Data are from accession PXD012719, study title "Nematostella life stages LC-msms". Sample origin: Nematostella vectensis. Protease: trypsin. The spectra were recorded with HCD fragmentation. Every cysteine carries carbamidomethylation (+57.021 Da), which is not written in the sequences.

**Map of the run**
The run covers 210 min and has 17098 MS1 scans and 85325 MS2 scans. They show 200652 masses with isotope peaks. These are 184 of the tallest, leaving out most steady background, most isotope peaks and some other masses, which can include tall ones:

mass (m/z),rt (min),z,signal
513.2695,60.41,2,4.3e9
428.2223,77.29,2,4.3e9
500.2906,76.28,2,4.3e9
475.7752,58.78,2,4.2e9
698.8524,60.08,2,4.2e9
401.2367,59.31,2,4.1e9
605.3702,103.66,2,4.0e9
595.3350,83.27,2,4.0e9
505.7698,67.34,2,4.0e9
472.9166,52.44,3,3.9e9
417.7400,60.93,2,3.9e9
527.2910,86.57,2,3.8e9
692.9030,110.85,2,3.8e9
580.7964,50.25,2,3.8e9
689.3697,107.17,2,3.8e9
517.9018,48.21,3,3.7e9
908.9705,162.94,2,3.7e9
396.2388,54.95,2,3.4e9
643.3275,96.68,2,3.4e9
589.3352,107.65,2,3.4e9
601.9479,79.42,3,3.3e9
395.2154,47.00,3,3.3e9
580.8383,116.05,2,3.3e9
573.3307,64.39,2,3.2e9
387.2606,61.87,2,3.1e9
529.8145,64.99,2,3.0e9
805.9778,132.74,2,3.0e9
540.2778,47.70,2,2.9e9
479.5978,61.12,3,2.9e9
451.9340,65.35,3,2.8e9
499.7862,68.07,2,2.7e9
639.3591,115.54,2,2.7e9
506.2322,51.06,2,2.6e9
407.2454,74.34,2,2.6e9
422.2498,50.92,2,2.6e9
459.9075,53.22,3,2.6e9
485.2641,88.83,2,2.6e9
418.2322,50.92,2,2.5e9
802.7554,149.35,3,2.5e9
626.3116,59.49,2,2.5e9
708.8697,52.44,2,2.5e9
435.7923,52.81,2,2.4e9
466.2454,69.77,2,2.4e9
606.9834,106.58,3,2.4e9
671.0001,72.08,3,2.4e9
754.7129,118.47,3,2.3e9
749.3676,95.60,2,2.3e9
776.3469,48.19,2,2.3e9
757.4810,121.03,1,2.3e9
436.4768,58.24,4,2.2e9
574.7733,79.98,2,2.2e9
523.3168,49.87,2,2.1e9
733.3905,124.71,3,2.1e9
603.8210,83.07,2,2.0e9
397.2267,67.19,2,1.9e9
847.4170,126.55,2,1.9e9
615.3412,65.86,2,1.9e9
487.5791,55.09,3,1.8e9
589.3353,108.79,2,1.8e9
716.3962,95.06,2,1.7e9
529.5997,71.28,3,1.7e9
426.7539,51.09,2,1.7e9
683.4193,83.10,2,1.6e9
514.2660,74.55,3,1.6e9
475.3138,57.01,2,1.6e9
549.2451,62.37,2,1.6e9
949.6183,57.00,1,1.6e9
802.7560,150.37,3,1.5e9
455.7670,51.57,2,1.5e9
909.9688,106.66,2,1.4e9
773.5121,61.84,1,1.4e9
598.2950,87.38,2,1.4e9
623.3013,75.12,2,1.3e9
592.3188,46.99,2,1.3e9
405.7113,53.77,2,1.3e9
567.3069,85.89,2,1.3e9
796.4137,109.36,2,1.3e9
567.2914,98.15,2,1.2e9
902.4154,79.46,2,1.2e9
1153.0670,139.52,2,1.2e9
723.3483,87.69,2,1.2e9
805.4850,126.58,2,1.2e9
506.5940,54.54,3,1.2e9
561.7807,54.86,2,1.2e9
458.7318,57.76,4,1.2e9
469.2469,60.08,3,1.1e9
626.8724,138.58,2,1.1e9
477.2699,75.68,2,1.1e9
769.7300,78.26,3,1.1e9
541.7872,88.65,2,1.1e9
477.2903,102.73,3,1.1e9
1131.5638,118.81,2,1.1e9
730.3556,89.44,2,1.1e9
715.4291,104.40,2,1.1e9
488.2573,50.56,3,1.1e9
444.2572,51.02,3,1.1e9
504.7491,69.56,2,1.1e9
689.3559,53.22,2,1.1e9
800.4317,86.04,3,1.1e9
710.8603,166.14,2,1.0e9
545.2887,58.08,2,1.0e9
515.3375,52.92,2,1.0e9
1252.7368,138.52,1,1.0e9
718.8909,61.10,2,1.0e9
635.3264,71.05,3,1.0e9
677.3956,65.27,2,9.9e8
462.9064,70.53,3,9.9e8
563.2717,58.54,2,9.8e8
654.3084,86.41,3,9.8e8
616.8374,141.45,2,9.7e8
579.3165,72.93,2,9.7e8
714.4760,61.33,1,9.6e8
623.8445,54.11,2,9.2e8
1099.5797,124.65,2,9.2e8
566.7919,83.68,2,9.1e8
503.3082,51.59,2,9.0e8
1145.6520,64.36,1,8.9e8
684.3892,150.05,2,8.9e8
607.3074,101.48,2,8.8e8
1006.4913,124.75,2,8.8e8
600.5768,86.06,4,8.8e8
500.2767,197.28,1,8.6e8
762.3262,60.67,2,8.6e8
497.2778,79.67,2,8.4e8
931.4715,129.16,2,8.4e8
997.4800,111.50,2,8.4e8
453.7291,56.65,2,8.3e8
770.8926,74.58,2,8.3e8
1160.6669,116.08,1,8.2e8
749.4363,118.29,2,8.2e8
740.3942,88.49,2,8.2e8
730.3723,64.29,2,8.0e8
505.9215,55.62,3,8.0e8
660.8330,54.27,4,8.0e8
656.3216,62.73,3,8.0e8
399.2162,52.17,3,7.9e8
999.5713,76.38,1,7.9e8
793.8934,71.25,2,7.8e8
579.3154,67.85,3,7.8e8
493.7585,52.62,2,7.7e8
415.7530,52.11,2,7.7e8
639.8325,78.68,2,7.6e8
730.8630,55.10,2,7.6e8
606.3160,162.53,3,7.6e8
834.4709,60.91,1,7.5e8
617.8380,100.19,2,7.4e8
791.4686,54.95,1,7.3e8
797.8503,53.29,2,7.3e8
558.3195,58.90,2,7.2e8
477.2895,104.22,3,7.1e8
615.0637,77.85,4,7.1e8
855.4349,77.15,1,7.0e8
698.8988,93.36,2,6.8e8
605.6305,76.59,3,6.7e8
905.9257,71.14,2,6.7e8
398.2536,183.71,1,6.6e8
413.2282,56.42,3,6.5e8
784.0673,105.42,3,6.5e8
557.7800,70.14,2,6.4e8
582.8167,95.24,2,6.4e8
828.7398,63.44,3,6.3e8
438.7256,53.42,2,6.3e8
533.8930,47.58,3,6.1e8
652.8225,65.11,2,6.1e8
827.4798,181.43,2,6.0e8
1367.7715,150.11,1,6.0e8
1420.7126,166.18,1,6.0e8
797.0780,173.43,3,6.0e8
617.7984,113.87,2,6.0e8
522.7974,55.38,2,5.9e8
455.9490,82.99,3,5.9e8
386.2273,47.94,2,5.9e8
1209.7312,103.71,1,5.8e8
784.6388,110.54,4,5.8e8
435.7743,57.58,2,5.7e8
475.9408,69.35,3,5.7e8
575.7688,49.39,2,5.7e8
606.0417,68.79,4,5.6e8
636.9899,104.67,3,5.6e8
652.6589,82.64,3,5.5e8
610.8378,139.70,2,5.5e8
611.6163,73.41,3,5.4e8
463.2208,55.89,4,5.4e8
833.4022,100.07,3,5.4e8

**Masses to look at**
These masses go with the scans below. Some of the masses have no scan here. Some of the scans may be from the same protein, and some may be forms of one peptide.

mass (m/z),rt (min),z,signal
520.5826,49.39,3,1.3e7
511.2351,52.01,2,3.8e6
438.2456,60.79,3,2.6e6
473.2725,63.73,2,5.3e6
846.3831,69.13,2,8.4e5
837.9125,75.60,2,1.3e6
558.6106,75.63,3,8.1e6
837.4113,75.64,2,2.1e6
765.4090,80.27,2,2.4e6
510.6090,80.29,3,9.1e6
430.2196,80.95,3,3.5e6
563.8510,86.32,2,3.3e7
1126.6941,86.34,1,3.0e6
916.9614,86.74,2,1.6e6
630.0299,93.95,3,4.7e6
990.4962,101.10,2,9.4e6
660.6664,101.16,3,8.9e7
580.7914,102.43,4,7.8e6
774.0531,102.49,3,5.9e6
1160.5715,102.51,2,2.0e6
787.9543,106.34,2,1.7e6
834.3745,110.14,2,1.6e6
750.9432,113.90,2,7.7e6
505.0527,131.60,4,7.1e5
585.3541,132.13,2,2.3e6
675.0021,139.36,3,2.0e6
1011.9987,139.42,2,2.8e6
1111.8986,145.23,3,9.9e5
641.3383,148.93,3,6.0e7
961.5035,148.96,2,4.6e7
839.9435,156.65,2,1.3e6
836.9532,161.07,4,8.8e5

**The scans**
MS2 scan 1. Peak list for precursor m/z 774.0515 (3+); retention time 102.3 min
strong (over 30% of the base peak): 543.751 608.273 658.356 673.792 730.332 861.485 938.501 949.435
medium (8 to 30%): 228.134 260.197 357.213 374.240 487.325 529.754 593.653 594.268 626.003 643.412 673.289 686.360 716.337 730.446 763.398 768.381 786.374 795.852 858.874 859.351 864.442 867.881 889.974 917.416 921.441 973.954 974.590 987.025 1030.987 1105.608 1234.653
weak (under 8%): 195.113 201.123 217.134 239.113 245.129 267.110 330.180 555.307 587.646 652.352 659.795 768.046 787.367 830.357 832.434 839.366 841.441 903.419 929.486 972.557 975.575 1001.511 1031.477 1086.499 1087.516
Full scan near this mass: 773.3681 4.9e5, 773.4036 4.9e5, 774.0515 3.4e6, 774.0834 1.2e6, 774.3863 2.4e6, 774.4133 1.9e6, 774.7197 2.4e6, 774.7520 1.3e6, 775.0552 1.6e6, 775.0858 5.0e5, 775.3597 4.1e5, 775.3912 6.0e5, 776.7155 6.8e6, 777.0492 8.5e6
Matched peaks: 260.197 y2; 374.240 y3; 487.325 y4; 643.412 y6; 730.446 y7; 861.485 y8; 1105.608 y10; 1234.653 y11; 686.360 y12(2+); 673.289 b6; 786.374 b7; 949.435 b8; 1086.499 b9; 543.751 b9(2+); 608.273 b10(2+); 673.792 b11(2+); 730.332 b12(2+); 795.852 b13(2+); 839.366 b14(2+); 867.881 b15(2+); 917.416 b16(2+); 973.954 b17(2+); 1030.987 b18(2+); 1087.516 b19(2+); 357.213 y3-NH3; 830.357 b14-H2O(2+); 858.874 b15-H2O(2+); 921.441 a8; 768.046 parent-H2O(3+); 768.381 parent-NH3(3+); 228.134 internal IN; 239.113 internal HE-CO; 267.110 internal HE
Putative peptide: TREGNDLYHEMIMSGVINLK (99%)
Protein: ATP synthase subunit beta (NEMVEDRAFT_v1g230667, A7SPP0)

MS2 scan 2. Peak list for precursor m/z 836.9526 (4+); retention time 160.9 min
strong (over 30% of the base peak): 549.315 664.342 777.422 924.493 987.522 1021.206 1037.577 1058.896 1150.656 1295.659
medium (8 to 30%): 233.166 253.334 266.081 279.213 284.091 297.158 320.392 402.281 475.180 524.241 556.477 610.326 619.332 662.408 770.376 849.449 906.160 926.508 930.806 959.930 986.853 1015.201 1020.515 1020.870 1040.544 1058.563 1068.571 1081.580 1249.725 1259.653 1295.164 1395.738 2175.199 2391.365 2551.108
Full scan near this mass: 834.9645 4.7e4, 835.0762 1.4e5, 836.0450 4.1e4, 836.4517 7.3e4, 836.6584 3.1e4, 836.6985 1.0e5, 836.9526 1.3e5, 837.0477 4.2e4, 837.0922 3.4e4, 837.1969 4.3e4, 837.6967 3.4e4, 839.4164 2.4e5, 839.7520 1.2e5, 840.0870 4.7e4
Matched peaks: 549.315 y4; 664.342 y5; 777.422 y6; 924.493 y7; 1037.577 y8; 1150.656 y9; 1249.725 y10; 986.853 y25(3+); 1020.515 y26(3+)
Putative peptide: VALTGLTVAEYFRDKEGQDVLLFIDNIFR selected as M+2 (80%) or VALTGLTVAEYFRDKEGQ(deam)DVLLFIDNIFR selected as M+1 (5%)
Protein: ATP synthase subunit beta (NEMVEDRAFT_v1g230667, A7SPP0)

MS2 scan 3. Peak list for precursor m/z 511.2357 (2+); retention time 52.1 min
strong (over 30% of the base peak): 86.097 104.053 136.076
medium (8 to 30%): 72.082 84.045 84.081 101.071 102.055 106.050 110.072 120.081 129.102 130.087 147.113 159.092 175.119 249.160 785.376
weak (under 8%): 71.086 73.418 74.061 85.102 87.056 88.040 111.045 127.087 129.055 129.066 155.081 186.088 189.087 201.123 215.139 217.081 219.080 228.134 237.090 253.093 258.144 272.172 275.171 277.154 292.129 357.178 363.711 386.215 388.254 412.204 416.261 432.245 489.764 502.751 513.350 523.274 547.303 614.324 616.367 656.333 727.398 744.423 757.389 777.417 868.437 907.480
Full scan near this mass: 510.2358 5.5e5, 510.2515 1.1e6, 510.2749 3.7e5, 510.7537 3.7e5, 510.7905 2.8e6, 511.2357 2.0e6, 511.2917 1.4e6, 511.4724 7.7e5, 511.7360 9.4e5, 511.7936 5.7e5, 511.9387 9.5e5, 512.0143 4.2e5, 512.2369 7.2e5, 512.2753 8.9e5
Matched peaks: 106.050 y1; 237.090 y2; 656.333 b6; 785.376 b7; 88.040 y1-H2O; 219.080 y2-H2O; 757.389 a7; 84.045 E-H2O immonium; 86.097 L/I immonium; 102.055 E immonium; 104.053 M immonium
Putative peptide: ADRLAEEMS (90%)
Protein: ATP synthase subunit beta (NEMVEDRAFT_v1g230667, A7SPP0)

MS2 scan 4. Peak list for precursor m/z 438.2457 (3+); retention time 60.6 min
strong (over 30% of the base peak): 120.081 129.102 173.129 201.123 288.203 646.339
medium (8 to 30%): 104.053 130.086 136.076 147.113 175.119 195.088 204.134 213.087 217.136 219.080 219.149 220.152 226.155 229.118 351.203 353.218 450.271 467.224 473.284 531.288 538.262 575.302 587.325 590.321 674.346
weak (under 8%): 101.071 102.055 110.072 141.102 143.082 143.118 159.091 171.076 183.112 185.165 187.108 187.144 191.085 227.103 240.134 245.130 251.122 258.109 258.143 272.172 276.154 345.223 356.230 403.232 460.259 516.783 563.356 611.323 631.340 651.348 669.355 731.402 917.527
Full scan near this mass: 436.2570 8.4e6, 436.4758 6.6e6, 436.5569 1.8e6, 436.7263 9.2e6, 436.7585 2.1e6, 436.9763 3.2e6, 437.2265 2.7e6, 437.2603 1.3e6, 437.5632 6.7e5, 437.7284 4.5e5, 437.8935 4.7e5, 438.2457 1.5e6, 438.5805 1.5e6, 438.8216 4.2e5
Matched peaks: 147.113 y1; 204.134 y2; 351.203 y3; 450.271 y4; 563.356 y5; 226.155 b2; 129.102 y1-H2O; 130.086 y1-NH3; 187.108 y2-NH3; 575.302 b11-NH3(2+); 120.081 F immonium
Putative peptide: PKPDPNTLVFGK (90%)

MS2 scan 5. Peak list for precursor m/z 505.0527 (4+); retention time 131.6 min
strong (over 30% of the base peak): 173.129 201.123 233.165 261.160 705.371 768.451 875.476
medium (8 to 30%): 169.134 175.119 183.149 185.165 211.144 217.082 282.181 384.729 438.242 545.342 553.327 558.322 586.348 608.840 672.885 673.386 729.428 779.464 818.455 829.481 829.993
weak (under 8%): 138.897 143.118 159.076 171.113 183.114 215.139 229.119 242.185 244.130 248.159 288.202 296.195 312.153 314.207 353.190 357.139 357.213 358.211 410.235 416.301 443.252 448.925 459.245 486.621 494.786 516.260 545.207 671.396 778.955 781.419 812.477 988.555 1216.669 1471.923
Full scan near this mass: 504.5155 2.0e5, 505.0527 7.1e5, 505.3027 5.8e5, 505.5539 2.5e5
Matched peaks: 175.119 y1; 416.301 y3; 545.342 y4; 705.371 y5; 353.190 y5(2+); 818.455 y6; 875.476 y7; 438.242 y7(2+); 988.555 y8; 494.786 y8(2+); 1216.669 y10; 608.840 y10(2+); 672.885 y11(2+); 448.925 y11(3+); 729.428 y12(2+); 486.621 y12(3+); 778.955 y13(2+); 829.481 y14(2+); 553.327 y14(3+); 586.348 y15(3+); 261.160 b2; 233.165 a2; 143.118 internal LG-CO; 171.113 internal LG; 173.129 internal VT-CO; 183.114 internal VT-H2O; 201.123 internal VT; 229.119 internal DL; 242.185 internal IK; 244.130 internal KD; 296.195 internal LVT-H2O; 314.207 internal LVT; 357.213 internal IKD; 673.386 y11(2+) M+1
Putative peptide: FLVTVIKDLLGLCEIKR (99%)
Protein: Exportin-1 (NEMVEDRAFT_v1g182854, A7RWU3)

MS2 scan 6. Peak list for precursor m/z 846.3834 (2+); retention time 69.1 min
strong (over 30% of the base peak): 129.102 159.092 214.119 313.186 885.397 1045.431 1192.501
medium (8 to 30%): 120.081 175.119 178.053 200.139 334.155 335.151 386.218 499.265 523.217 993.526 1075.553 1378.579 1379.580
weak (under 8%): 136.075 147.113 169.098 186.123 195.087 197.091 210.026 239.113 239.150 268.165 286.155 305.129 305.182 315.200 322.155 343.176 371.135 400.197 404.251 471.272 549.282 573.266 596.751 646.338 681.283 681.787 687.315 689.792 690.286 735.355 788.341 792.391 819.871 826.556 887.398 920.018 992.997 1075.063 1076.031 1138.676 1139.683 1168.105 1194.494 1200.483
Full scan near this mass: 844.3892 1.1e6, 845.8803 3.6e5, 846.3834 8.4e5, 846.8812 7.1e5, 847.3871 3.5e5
Matched peaks: 175.119 y1; 335.151 y2; 573.266 y4; 788.341 y6; 885.397 y7; 1045.431 y8; 523.217 y8(2+); 1192.501 y9; 596.751 y9(2+); 1378.579 y10; 689.792 y10(2+); 214.119 b2; 313.186 b3; 499.265 b4; 646.338 b5; 681.283 y10-NH3(2+); 197.091 b2-NH3; 186.123 a2; 471.272 a4; 239.113 internal TH; 286.155 internal VW; 334.155 internal WF; 400.197 internal NVW; 120.081 F immonium; 159.092 W immonium; 681.787 y10-NH3(2+) M+1; 1379.580 y10 M+1
Putative peptide: VNVWFCPTNTHCR selected as M+1 (99%)
Protein: Uncharacterized protein (NEMVEDRAFT_v1g239742, A7RPB9)

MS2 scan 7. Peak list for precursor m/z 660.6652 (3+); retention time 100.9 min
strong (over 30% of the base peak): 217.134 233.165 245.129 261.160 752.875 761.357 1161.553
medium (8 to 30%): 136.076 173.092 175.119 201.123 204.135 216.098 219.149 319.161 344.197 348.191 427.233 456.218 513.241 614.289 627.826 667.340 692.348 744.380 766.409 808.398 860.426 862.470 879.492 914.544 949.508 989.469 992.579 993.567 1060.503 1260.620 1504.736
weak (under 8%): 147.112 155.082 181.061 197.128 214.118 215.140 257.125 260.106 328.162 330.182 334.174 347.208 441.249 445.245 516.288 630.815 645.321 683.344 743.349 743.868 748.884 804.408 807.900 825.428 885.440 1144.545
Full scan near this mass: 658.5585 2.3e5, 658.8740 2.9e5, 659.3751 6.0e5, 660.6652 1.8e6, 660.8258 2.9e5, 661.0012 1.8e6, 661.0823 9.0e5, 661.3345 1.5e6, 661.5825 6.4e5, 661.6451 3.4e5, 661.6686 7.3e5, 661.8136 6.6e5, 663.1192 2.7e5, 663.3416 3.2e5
Matched peaks: 147.112 y1; 204.135 y2; 319.161 y3; 456.218 y4; 513.241 y5; 257.125 y5(2+); 614.289 y6; 761.357 y7; 860.426 y8; 989.469 y9; 1060.503 y10; 1161.553 y11; 1260.620 y12; 630.815 y12(2+); 1504.736 y14; 752.875 y14(2+); 261.160 b2; 348.191 b3; 743.349 y7-H2O; 743.868 y14-H2O(2+); 807.900 y15-H2O(2+); 808.398 y15-NH3(2+); 330.182 b3-H2O; 233.165 a2; 155.082 internal TA-H2O; 173.092 internal TA; 201.123 internal LS; 216.098 internal SQ; 217.134 internal PF-CO; 245.129 internal PF; 344.197 internal PFV; 445.245 internal PFVT; 645.321 internal PFVTAE
Putative peptide: FLSQPFVTAEVFTGHDGK (99%)
Protein: ATP synthase subunit beta (NEMVEDRAFT_v1g230667, A7SPP0)

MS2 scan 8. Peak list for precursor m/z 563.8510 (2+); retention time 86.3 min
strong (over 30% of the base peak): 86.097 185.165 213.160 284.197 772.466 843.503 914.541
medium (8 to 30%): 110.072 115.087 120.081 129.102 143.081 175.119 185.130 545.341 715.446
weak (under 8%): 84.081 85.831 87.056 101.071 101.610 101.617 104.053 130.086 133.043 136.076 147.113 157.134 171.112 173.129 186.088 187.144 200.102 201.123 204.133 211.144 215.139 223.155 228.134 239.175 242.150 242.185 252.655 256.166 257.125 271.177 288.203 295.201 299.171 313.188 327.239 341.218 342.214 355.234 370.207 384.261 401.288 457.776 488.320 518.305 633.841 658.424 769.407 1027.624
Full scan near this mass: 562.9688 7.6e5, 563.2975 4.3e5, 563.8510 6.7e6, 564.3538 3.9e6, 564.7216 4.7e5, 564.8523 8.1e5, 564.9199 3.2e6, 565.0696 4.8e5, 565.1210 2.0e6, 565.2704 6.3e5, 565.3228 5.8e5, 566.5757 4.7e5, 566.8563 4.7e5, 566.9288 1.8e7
Matched peaks: 175.119 y1; 288.203 y2; 401.288 y3; 488.320 y4; 545.341 y5; 658.424 y6; 715.446 y7; 772.466 y8; 843.503 y9; 914.541 y10; 457.776 y10(2+); 1027.624 y11; 213.160 b2; 284.197 b3; 355.234 b4; 271.177 y2-NH3; 384.261 y3-NH3; 185.165 a2; 327.239 a4; 115.087 internal AA-CO; 143.081 internal AA; 157.134 internal LA-CO; 171.112 internal GL; 173.129 internal SI-CO; 185.130 internal LA; 186.088 internal AGG; 200.102 internal AAG; 201.123 internal SI; 228.134 internal GGL; 256.166 internal LAA; 257.125 internal AAGG; 299.171 internal AGGL; 313.188 internal LAAG; 86.097 L/I immonium
Putative peptide: VLAAGGLGSIIR (99%)
Protein: Actin-related protein 2/3 complex subunit 5 (NEMVEDRAFT_v1g182709, A7RWB9)

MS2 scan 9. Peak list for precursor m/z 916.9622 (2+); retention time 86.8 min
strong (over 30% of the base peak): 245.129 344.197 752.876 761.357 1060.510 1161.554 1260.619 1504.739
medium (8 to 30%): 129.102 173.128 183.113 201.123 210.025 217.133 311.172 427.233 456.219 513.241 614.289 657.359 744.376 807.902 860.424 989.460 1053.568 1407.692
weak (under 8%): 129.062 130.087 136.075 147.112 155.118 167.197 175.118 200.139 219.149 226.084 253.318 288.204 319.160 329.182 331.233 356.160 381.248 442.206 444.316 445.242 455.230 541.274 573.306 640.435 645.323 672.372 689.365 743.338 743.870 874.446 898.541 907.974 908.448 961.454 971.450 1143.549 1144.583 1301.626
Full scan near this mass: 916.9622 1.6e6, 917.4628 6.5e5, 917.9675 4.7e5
Compared with scan 7, this peptide measures about 147.06 Da lighter. Recurring here: scan 7's y7, y8, y9, y10, y11, y12, y14 and y14(2+). Shifted by that mass: that scan's b3 to 201.123 (b2 here).
Matched peaks: 147.112 y1; 319.160 y3; 456.219 y4; 513.241 y5; 614.289 y6; 761.357 y7; 860.424 y8; 989.460 y9; 1060.510 y10; 1161.554 y11; 1260.619 y12; 1407.692 y13; 1504.739 y14; 752.876 y14(2+); 201.123 b2; 329.182 b3; 573.306 b5; 672.372 b6; 129.102 y1-H2O; 130.087 y1-NH3; 971.450 y9-H2O; 1143.549 y11-H2O; 743.870 y14-H2O(2+); 807.902 y15-H2O(2+); 183.113 b2-H2O; 311.172 b3-H2O; 173.128 a2; 908.448 parent-NH3(2+); 217.133 internal PF-CO; 245.129 internal PF; 344.197 internal PFV; 445.242 internal PFVT; 645.323 internal PFVTAE
Putative peptide: LSQPFVTAEVFTGHDGK (99%)
Protein: ATP synthase subunit beta (NEMVEDRAFT_v1g230667, A7SPP0)

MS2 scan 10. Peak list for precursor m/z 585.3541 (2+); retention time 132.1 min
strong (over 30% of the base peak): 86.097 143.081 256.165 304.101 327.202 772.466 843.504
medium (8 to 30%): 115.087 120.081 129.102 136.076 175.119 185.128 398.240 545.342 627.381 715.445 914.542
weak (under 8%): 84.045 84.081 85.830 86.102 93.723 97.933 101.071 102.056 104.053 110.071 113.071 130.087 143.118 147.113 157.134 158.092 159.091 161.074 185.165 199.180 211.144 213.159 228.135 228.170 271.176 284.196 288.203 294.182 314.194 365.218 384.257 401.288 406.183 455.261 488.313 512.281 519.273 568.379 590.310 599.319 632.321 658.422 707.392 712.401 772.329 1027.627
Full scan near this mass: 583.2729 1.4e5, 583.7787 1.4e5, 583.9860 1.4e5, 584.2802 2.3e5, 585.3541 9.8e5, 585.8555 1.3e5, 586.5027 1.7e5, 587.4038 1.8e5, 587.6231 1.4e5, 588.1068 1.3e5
Compared with scan 8, this peptide measures about 43.01 Da heavier. The peaks in common include scan 8's y3, y5, y6, y7, y8, y9, y10 and y11. Moved by the same mass: scan 8's b2 to 256.165, b3 to 327.202, b4 to 398.240.
Matched peaks: 175.119 y1; 288.203 y2; 401.288 y3; 545.342 y5; 658.422 y6; 715.445 y7; 772.466 y8; 843.504 y9; 914.542 y10; 1027.627 y11; 143.081 b1; 256.165 b2; 327.202 b3; 398.240 b4; 455.261 b5; 512.281 b6; 158.092 y1-NH3; 271.176 y2-NH3; 384.257 y3-NH3; 115.087 a1; 228.170 a2; 157.134 internal LA-CO; 185.128 internal LA; 228.135 internal GGL; 86.097 L/I immonium
Putative peptide: (carb)-VLAAGGLGSIIR (90%)
Protein: Actin-related protein 2/3 complex subunit 5 (NEMVEDRAFT_v1g182709, A7RWB9)

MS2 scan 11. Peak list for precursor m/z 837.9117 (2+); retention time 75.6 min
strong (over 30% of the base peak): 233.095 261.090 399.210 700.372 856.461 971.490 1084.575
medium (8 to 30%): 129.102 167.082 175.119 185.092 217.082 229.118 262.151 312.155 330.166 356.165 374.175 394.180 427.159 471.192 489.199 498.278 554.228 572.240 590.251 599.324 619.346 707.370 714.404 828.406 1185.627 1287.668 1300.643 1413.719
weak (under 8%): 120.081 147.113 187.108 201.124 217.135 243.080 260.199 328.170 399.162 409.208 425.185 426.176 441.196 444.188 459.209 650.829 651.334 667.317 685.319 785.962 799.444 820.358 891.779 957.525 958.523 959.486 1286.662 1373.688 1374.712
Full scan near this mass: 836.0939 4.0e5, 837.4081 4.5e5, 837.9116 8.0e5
Matched peaks: 175.119 y1; 262.151 y2; 399.210 y3; 498.278 y4; 599.324 y5; 700.372 y6; 799.444 y7; 856.461 y8; 971.490 y9; 1084.575 y10; 1185.627 y11; 1300.643 y12; 650.829 y12(2+); 1413.719 y13; 707.370 y13(2+); 261.090 b2; 374.175 b3; 489.199 b4; 590.251 b5; 243.080 b2-H2O; 356.165 b3-H2O; 471.192 b4-H2O; 572.240 b5-H2O; 685.319 b6-H2O; 233.095 a2; 828.406 parent-H2O(2+); 201.124 internal VT; 217.082 internal DT; 229.118 internal LD; 312.155 internal LDT-H2O; 330.166 internal LDT; 651.334 y12(2+) M+1
Putative peptide: EMLDTIDGVTTVHSR selected as M+1 (99%)
Protein: 26S proteasome non-ATPase regulatory subunit 13 (NEMVEDRAFT_v1g79078, A7RF73)

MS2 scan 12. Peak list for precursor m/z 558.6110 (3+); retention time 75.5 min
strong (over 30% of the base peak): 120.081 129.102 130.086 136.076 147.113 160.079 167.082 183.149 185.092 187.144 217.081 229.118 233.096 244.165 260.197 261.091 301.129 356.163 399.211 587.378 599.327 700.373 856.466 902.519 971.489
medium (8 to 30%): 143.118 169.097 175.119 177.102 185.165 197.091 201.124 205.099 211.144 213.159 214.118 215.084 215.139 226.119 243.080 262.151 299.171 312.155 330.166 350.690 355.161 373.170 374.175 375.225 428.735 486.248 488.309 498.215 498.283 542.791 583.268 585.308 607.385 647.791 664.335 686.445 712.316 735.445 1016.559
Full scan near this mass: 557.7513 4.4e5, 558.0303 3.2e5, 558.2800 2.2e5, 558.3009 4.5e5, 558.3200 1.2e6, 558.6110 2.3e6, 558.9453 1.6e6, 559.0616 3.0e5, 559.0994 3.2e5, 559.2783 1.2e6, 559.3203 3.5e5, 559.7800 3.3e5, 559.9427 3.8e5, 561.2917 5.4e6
Matched peaks: 175.119 y1; 262.151 y2; 399.211 y3; 498.283 y4; 599.327 y5; 700.373 y6; 350.690 y6(2+); 856.466 y8; 428.735 y8(2+); 971.489 y9; 486.248 y9(2+); 542.791 y10(2+); 261.091 b2; 374.175 b3; 243.080 b2-H2O; 356.163 b3-H2O; 233.096 a2; 312.155 internal LDT-H2O; 330.166 internal LDT; 373.170 internal DGVT
Putative peptide: EMLDTIDGVTTVHSR (99%)
Protein: 26S proteasome non-ATPase regulatory subunit 13 (NEMVEDRAFT_v1g79078, A7RF73)

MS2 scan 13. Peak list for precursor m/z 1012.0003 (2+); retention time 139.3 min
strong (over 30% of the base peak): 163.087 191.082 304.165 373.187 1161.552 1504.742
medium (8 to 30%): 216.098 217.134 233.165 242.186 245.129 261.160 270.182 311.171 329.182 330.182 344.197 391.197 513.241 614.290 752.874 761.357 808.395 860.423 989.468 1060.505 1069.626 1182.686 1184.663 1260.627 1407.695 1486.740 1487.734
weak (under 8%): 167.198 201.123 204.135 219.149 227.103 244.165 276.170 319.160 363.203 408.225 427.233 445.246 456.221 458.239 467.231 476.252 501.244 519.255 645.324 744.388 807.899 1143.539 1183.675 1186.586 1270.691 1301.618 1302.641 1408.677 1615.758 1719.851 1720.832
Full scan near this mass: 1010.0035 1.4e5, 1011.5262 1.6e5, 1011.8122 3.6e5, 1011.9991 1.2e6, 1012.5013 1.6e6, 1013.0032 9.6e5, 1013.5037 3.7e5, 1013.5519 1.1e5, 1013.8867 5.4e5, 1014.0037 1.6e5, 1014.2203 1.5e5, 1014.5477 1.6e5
Relative to scan 7, this peptide measures about 43.01 Da heavier. The peaks in common include scan 7's y7, y8, y9, y10, y11, y12, y14 and y14(2+). Moved by the same mass: that scan's b2 to 304.165, b3 to 391.197.
Matched peaks: 204.135 y2; 319.160 y3; 456.221 y4; 513.241 y5; 614.290 y6; 761.357 y7; 860.423 y8; 989.468 y9; 1060.505 y10; 1161.552 y11; 1260.627 y12; 1407.695 y13; 1504.742 y14; 752.874 y14(2+); 191.082 b1; 304.165 b2; 391.197 b3; 519.255 b4; 1143.539 y11-H2O; 1486.740 y14-H2O; 807.899 y15-H2O(2+); 808.395 y15-NH3(2+); 373.187 b3-H2O; 501.244 b4-H2O; 163.087 a1; 276.170 a2; 363.203 a3; 201.123 internal LS; 216.098 internal SQ; 217.134 internal PF-CO; 245.129 internal PF; 311.171 internal LSQ-H2O; 329.182 internal LSQ; 344.197 internal PFV; 445.246 internal PFVT; 645.324 internal PFVTAE; 1487.734 y14-H2O M+1
Putative peptide: (carb)-FLSQPFVTAEVFTGHDGK (90%)
Protein: ATP synthase subunit beta (NEMVEDRAFT_v1g230667, A7SPP0)

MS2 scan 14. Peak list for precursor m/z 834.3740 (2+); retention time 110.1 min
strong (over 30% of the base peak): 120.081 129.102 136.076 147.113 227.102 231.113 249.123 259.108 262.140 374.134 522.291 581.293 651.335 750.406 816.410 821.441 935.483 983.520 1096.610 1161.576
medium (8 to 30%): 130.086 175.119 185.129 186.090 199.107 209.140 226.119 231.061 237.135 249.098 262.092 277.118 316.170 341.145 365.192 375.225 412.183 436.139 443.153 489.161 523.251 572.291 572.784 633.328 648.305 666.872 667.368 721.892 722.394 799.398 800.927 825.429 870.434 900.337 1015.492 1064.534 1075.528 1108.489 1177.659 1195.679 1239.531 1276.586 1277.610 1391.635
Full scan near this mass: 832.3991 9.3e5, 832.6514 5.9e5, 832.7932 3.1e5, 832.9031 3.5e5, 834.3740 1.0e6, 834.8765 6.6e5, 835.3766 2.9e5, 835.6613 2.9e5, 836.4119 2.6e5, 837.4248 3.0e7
Matched peaks: 147.113 y1; 262.140 y2; 375.225 y3; 522.291 y4; 651.335 y5; 750.406 y6; 821.441 y7; 935.483 y8; 1064.534 y9; 1161.576 y10; 581.293 y10(2+); 1391.635 y12; 277.118 b2; 129.102 y1-H2O; 130.086 y1-NH3; 633.328 y5-H2O; 572.291 y10-H2O(2+); 572.784 y10-NH3(2+); 259.108 b2-H2O; 374.134 b3-H2O; 489.161 b4-H2O; 900.337 b8-H2O; 249.123 a2; 199.107 internal PE-CO; 227.102 internal PE; 231.061 internal DD; 341.145 internal PEN; 412.183 internal PENA; 120.081 F immonium
Putative peptide: EFDDPENAVEFLDK (99%)
Protein: 26S proteasome non-ATPase regulatory subunit 13 (NEMVEDRAFT_v1g79078, A7RF73)

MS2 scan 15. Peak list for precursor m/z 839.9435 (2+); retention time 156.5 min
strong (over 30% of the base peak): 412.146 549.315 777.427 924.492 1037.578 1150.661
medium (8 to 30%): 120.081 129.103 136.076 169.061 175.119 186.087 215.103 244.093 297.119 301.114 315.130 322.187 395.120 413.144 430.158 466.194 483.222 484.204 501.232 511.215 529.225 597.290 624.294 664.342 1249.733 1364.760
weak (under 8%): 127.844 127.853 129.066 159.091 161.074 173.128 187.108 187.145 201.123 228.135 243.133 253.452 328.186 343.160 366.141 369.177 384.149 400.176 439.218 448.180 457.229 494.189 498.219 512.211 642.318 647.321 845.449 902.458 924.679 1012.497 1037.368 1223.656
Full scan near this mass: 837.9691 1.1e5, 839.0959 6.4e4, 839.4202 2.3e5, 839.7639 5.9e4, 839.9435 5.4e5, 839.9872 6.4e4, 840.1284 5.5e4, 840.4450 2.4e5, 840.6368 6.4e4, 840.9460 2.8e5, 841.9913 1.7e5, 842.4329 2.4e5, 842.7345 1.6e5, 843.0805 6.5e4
Matched peaks: 175.119 y1; 322.187 y2; 549.315 y4; 664.342 y5; 777.427 y6; 924.492 y7; 1037.578 y8; 1150.661 y9; 1249.733 y10; 1364.760 y11; 315.130 b3; 430.158 b4; 529.225 b5; 902.458 b8; 647.321 y5-NH3; 169.061 b2-H2O; 297.119 b3-H2O; 412.146 b4-H2O; 511.215 b5-H2O; 624.294 b6-H2O; 501.232 a5; 186.087 internal GQ; 187.108 internal DV-CO; 215.103 internal DV; 228.135 internal NI; 244.093 internal QD; 301.114 internal GQD; 328.186 internal DVL; 343.160 internal QDV; 120.081 F immonium
Putative peptide: EGQDVLLFIDNIFR (99%)
Protein: ATP synthase subunit beta (NEMVEDRAFT_v1g230667, A7SPP0)

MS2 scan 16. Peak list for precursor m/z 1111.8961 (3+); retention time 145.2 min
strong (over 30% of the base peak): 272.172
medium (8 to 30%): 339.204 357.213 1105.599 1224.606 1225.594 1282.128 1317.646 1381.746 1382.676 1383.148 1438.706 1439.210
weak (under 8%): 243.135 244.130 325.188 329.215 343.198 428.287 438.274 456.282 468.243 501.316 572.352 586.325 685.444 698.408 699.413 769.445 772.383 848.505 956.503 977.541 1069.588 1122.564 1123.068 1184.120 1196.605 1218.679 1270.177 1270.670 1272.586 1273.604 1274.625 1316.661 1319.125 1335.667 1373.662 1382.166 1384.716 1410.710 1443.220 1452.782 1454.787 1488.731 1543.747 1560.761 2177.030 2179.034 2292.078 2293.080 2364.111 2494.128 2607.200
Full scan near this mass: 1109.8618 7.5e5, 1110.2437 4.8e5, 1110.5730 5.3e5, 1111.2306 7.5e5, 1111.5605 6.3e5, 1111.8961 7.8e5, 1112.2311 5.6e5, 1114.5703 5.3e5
Matched peaks: 501.316 y4; 572.352 y5; 685.444 y6; 848.505 y7; 977.541 y8; 1105.599 y9; 1218.679 y10; 1381.746 y11; 1452.782 y12; 343.198 b3; 1316.661 b12; 325.188 b3-H2O
Putative peptide: ITQPLFNSSEAQYASNQAYIQEYIANVLR selected as M+2 (70%) or ITQLPFNSSEAQYASNQAYIQEYIANVLR selected as M+2 (15%) or anything else (15%)
Protein: Exportin-1 (NEMVEDRAFT_v1g182854, A7RWU3), if the peptide is right

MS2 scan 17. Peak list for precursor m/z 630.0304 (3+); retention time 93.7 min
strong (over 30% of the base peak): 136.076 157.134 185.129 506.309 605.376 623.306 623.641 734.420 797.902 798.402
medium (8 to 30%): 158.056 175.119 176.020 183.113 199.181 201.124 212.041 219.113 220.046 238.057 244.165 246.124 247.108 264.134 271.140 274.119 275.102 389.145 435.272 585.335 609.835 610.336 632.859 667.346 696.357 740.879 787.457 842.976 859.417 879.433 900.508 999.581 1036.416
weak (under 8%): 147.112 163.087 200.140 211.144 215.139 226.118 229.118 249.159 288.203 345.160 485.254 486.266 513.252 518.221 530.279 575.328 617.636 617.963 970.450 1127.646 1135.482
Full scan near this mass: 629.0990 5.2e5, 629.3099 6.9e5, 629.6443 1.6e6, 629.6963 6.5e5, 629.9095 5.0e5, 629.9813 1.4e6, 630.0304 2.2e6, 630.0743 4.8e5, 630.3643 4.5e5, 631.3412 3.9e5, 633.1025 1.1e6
Matched peaks: no assignments
Putative peptide: no peptide assigned

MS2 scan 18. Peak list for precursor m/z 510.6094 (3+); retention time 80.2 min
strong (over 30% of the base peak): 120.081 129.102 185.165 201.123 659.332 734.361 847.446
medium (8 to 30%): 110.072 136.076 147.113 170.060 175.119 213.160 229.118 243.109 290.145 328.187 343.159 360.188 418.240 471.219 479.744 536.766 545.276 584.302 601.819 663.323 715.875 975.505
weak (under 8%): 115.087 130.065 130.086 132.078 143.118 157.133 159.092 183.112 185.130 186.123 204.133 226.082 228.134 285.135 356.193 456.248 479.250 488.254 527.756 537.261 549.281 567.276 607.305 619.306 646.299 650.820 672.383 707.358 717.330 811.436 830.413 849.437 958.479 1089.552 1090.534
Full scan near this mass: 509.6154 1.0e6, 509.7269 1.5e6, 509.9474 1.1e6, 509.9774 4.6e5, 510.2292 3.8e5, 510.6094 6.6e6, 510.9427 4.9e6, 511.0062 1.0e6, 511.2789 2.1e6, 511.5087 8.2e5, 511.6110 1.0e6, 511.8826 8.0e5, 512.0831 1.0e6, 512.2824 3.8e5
Matched peaks: 175.119 y1; 290.145 y2; 418.240 y3; 549.281 y4; 663.323 y5; 734.361 y6; 847.446 y7; 975.505 y8; 488.254 y8(2+); 1089.552 y9; 545.276 y9(2+); 601.819 y10(2+); 659.332 y11(2+); 715.875 y12(2+); 213.160 b2; 328.187 b3; 646.299 y5-NH3; 717.330 y6-NH3; 830.413 y7-NH3; 958.479 y8-NH3; 479.250 y8-H2O(2+); 479.744 y8-NH3(2+); 536.766 y9-NH3(2+); 650.820 y11-NH3(2+); 707.358 y12-NH3(2+); 185.165 a2; 157.133 internal IA-CO; 185.130 internal IA; 201.123 internal LD-CO; 228.134 internal LN; 229.118 internal LD; 243.109 internal NQ; 343.159 internal DLN; 356.193 internal LNQ; 456.248 internal LDLN; 471.219 internal DLNQ
Putative peptide: VLDLNQIANMKDR (99%)
Protein: 26S proteasome non-ATPase regulatory subunit 13 (NEMVEDRAFT_v1g79078, A7RF73)

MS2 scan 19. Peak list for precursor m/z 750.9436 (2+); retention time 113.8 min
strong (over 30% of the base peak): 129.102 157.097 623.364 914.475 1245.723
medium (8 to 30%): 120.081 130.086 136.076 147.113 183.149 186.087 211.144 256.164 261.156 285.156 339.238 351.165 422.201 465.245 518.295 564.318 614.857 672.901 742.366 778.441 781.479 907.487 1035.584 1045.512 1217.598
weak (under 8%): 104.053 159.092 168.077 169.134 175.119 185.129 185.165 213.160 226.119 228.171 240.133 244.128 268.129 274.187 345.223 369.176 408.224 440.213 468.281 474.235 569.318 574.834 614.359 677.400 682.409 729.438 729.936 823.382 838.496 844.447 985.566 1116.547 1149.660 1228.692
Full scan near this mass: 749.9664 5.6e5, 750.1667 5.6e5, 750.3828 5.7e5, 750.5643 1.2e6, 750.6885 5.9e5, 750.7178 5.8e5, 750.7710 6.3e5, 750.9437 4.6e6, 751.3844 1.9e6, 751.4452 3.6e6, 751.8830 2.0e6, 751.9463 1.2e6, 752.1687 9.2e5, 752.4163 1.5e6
Matched peaks: 147.113 y1; 261.156 y2; 408.224 y3; 465.245 y4; 564.318 y5; 677.400 y6; 778.441 y7; 907.487 y8; 1035.584 y9; 518.295 y9(2+); 574.834 y10(2+); 1245.723 y11; 623.364 y11(2+); 672.901 y12(2+); 157.097 b1; 256.164 b2; 130.086 y1-NH3; 244.128 y2-NH3; 1228.692 y11-NH3; 614.359 y11-H2O(2+); 129.102 a1; 228.171 a2; 183.149 internal PL-CO; 185.165 internal IV-CO; 211.144 internal PL; 213.160 internal IV; 339.238 internal PLK; 468.281 internal PLKE; 682.409 internal PLKETI; 120.081 F immonium
Putative peptide: (carb)-LVPLKETIVGFNK (90%)
Protein: ATP synthase subunit beta (NEMVEDRAFT_v1g230667, A7SPP0)

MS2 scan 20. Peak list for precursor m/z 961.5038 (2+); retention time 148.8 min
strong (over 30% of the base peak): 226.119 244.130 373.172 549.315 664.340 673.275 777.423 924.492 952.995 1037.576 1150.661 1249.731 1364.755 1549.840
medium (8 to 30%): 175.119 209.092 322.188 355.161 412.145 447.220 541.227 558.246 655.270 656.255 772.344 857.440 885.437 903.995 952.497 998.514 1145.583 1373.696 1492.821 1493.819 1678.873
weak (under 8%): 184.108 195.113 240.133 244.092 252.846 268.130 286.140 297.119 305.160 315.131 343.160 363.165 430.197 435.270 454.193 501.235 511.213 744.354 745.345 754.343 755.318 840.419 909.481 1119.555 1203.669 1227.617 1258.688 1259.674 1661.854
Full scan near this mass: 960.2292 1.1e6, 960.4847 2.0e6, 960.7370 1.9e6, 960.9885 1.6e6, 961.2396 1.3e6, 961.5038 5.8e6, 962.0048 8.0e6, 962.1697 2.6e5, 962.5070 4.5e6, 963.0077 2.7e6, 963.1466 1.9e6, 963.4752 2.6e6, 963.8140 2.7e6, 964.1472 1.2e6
Compared with scan 15, this peptide measures about 243.12 Da heavier. The peaks in common include scan 15's y4, y5, y6, y7, y8, y9, y10 and y11. Moved by the same mass: scan 15's b3 to 558.246 (b5 here), b4 to 673.275 (b6 here), b5 to 772.344 (b7 here), b8 to 1145.583 (b10 here).
Matched peaks: 175.119 y1; 322.188 y2; 435.270 y3; 549.315 y4; 664.340 y5; 777.423 y6; 924.492 y7; 1037.576 y8; 1150.661 y9; 1249.731 y10; 1364.755 y11; 1492.821 y12; 1549.840 y13; 1678.873 y14; 903.995 y15(2+); 244.130 b2; 373.172 b3; 430.197 b4; 558.246 b5; 673.275 b6; 772.344 b7; 885.437 b8; 998.514 b9; 1145.583 b10; 1373.696 b12; 305.160 y2-NH3; 1661.854 y14-NH3; 226.119 b2-H2O; 355.161 b3-H2O; 541.227 b5-NH3; 655.270 b6-H2O; 656.255 b6-NH3; 754.343 b7-H2O; 755.318 b7-NH3; 744.354 a7; 857.440 a8; 952.497 parent-H2O(2+); 952.995 parent-NH3(2+); 244.092 internal QD; 297.119 internal EGQ-H2O; 315.131 internal EGQ; 343.160 internal QDV; 1493.819 y12 M+1
Putative peptide: DKEGQDVLLFIDNIFR (99%)
Protein: ATP synthase subunit beta (NEMVEDRAFT_v1g230667, A7SPP0)

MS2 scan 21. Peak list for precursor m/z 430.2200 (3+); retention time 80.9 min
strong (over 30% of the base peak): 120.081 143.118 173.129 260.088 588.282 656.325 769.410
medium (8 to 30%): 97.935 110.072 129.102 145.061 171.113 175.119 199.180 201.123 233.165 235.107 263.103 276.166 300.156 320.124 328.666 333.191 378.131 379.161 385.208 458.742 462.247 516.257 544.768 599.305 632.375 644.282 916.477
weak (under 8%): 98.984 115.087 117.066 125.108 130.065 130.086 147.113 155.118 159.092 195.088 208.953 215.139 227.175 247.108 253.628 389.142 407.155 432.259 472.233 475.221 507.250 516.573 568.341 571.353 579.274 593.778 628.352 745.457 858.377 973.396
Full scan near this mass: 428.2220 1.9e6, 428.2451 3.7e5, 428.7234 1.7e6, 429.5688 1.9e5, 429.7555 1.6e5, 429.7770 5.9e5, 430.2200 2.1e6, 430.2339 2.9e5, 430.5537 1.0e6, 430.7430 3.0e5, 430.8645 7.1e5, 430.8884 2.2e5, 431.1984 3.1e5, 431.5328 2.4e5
Matched peaks: no assignments
Putative peptide: unknown

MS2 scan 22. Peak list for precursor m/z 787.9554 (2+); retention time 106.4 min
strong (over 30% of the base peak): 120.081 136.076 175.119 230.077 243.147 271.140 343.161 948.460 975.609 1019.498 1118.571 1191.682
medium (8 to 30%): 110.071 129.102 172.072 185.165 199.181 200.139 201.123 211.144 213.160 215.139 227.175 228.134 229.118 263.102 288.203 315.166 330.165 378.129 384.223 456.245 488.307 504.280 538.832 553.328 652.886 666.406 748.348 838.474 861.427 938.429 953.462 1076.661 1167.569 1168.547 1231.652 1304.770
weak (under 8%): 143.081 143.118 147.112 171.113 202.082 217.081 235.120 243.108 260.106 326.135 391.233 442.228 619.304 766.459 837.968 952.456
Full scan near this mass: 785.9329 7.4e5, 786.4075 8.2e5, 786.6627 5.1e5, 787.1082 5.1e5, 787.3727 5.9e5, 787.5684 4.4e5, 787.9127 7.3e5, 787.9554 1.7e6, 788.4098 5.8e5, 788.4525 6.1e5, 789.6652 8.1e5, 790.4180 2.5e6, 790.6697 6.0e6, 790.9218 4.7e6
Matched peaks: 175.119 y1; 288.203 y2; 666.406 y5; 975.609 y8; 488.307 y8(2+); 1076.661 y9; 538.832 y9(2+); 1191.682 y10; 1304.770 y11; 652.886 y11(2+); 172.072 b2; 271.140 b3; 384.223 b4; 243.147 a3; 330.165 internal IDT; 110.071 H immonium
Putative peptide: (carb)-AGVIDTPLVIHQLR (80%) or anything else (20%)
Protein: Myosin motor domain-containing protein (NEMVEDRAFT_v1g4553, A7RUF9), if the peptide is right

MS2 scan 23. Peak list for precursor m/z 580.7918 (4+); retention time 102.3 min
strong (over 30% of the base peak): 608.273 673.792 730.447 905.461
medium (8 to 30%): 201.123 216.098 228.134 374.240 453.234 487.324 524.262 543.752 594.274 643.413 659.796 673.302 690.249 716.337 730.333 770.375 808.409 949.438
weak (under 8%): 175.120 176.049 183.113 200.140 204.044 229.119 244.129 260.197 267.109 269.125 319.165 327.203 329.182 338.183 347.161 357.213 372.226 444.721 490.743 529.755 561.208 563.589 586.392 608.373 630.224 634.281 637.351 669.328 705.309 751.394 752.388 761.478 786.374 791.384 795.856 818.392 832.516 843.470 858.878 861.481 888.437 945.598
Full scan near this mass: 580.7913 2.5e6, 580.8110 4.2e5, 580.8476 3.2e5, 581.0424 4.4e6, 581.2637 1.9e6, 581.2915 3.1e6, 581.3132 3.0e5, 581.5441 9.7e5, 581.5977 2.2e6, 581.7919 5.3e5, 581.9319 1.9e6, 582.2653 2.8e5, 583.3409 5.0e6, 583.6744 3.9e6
Same neutral mass as scan 1, in a different charge state and at about the same time. The peaks in common include that scan's b12(2+), b13(2+), y2, y3, y4, y6, y7 and y8.
Matched peaks: 260.197 y2; 374.240 y3; 487.324 y4; 586.392 y5; 643.413 y6; 730.447 y7; 861.481 y8; 786.374 b7; 949.438 b8; 543.752 b9(2+); 608.273 b10(2+); 673.792 b11(2+); 730.333 b12(2+); 795.856 b13(2+); 357.213 y3-NH3; 843.470 y8-H2O; 858.878 b15-H2O(2+); 200.140 internal IN-CO; 201.123 internal DL-CO; 228.134 internal IN; 229.119 internal DL; 244.129 internal SGV; 267.109 internal HE; 327.203 internal VIN; 561.208 internal YHEM
Putative peptide: TREGNDLYHEMIMSGVINLK (99%)
Protein: ATP synthase subunit beta (NEMVEDRAFT_v1g230667, A7SPP0)

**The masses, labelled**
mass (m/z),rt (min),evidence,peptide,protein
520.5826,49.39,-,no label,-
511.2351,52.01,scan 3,ADRLAEEMS,ATP synthase subunit beta (A7SPP0)
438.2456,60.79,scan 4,PKPDPNTLVFGK,-
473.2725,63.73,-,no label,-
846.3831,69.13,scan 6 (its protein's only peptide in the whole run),VNVWFCPTNTHCR selected as M+1,Uncharacterized protein (A7RPB9) (rests on one peptide)
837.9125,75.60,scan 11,EMLDTIDGVTTVHSR selected as M+1,26S proteasome non-ATPase regulatory subunit 13 (A7RF73)
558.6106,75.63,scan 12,EMLDTIDGVTTVHSR,26S proteasome non-ATPase regulatory subunit 13 (A7RF73)
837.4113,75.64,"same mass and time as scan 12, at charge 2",EMLDTIDGVTTVHSR,26S proteasome non-ATPase regulatory subunit 13 (A7RF73)
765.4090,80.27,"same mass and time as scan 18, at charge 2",VLDLNQIANMKDR,26S proteasome non-ATPase regulatory subunit 13 (A7RF73)
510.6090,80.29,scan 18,VLDLNQIANMKDR,26S proteasome non-ATPase regulatory subunit 13 (A7RF73)
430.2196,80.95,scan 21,no label,-
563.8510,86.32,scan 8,VLAAGGLGSIIR,Actin-related protein 2/3 complex subunit 5 (A7RWB9)
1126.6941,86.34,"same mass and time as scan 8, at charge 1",VLAAGGLGSIIR,Actin-related protein 2/3 complex subunit 5 (A7RWB9)
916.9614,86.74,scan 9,LSQPFVTAEVFTGHDGK,ATP synthase subunit beta (A7SPP0)
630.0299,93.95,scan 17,no label,-
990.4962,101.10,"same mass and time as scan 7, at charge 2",FLSQPFVTAEVFTGHDGK,ATP synthase subunit beta (A7SPP0)
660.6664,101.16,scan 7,FLSQPFVTAEVFTGHDGK,ATP synthase subunit beta (A7SPP0)
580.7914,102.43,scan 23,TREGNDLYHEMIMSGVINLK,ATP synthase subunit beta (A7SPP0)
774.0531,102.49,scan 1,TREGNDLYHEMIMSGVINLK,ATP synthase subunit beta (A7SPP0)
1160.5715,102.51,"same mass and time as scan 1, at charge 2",TREGNDLYHEMIMSGVINLK,ATP synthase subunit beta (A7SPP0)
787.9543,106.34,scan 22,(carb)-AGVIDTPLVIHQLR (uncertain),"Myosin motor domain-containing protein (A7RUF9), if the peptide is right"
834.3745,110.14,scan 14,EFDDPENAVEFLDK,26S proteasome non-ATPase regulatory subunit 13 (A7RF73)
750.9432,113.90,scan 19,(carb)-LVPLKETIVGFNK,ATP synthase subunit beta (A7SPP0)
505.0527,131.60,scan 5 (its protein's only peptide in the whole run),FLVTVIKDLLGLCEIKR,Exportin-1 (A7RWU3) (rests on one peptide)
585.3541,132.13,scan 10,(carb)-VLAAGGLGSIIR,Actin-related protein 2/3 complex subunit 5 (A7RWB9)
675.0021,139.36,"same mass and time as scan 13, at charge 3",(carb)-FLSQPFVTAEVFTGHDGK,ATP synthase subunit beta (A7SPP0)
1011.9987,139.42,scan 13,(carb)-FLSQPFVTAEVFTGHDGK,ATP synthase subunit beta (A7SPP0)
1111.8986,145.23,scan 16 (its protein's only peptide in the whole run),ITQPLFNSSEAQYASNQAYIQEYIANVLR selected as M+2 (uncertain),"Exportin-1 (A7RWU3), if the peptide is right (rests on one peptide)"
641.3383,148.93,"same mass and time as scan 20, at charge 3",DKEGQDVLLFIDNIFR,ATP synthase subunit beta (A7SPP0)
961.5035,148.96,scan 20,DKEGQDVLLFIDNIFR,ATP synthase subunit beta (A7SPP0)
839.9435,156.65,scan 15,EGQDVLLFIDNIFR,ATP synthase subunit beta (A7SPP0)
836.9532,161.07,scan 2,VALTGLTVAEYFRDKEGQDVLLFIDNIFR selected as M+2 (uncertain),ATP synthase subunit beta (A7SPP0)

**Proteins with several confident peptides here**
- Scans 1, 2, 3, 7, 9, 13, 15, 19, 20 and 23: 8 peptides of ATP synthase subunit beta (NEMVEDRAFT_v1g230667, A7SPP0). These scans cover residues 128-147, 170-198, 351-381 and 408-416 of its 416 residues.
- Scans 11, 12, 14 and 18: 3 peptides of 26S proteasome non-ATPase regulatory subunit 13 (NEMVEDRAFT_v1g79078, A7RF73). These scans cover residues 86-99, 140-154 and 340-352 of its 376 residues.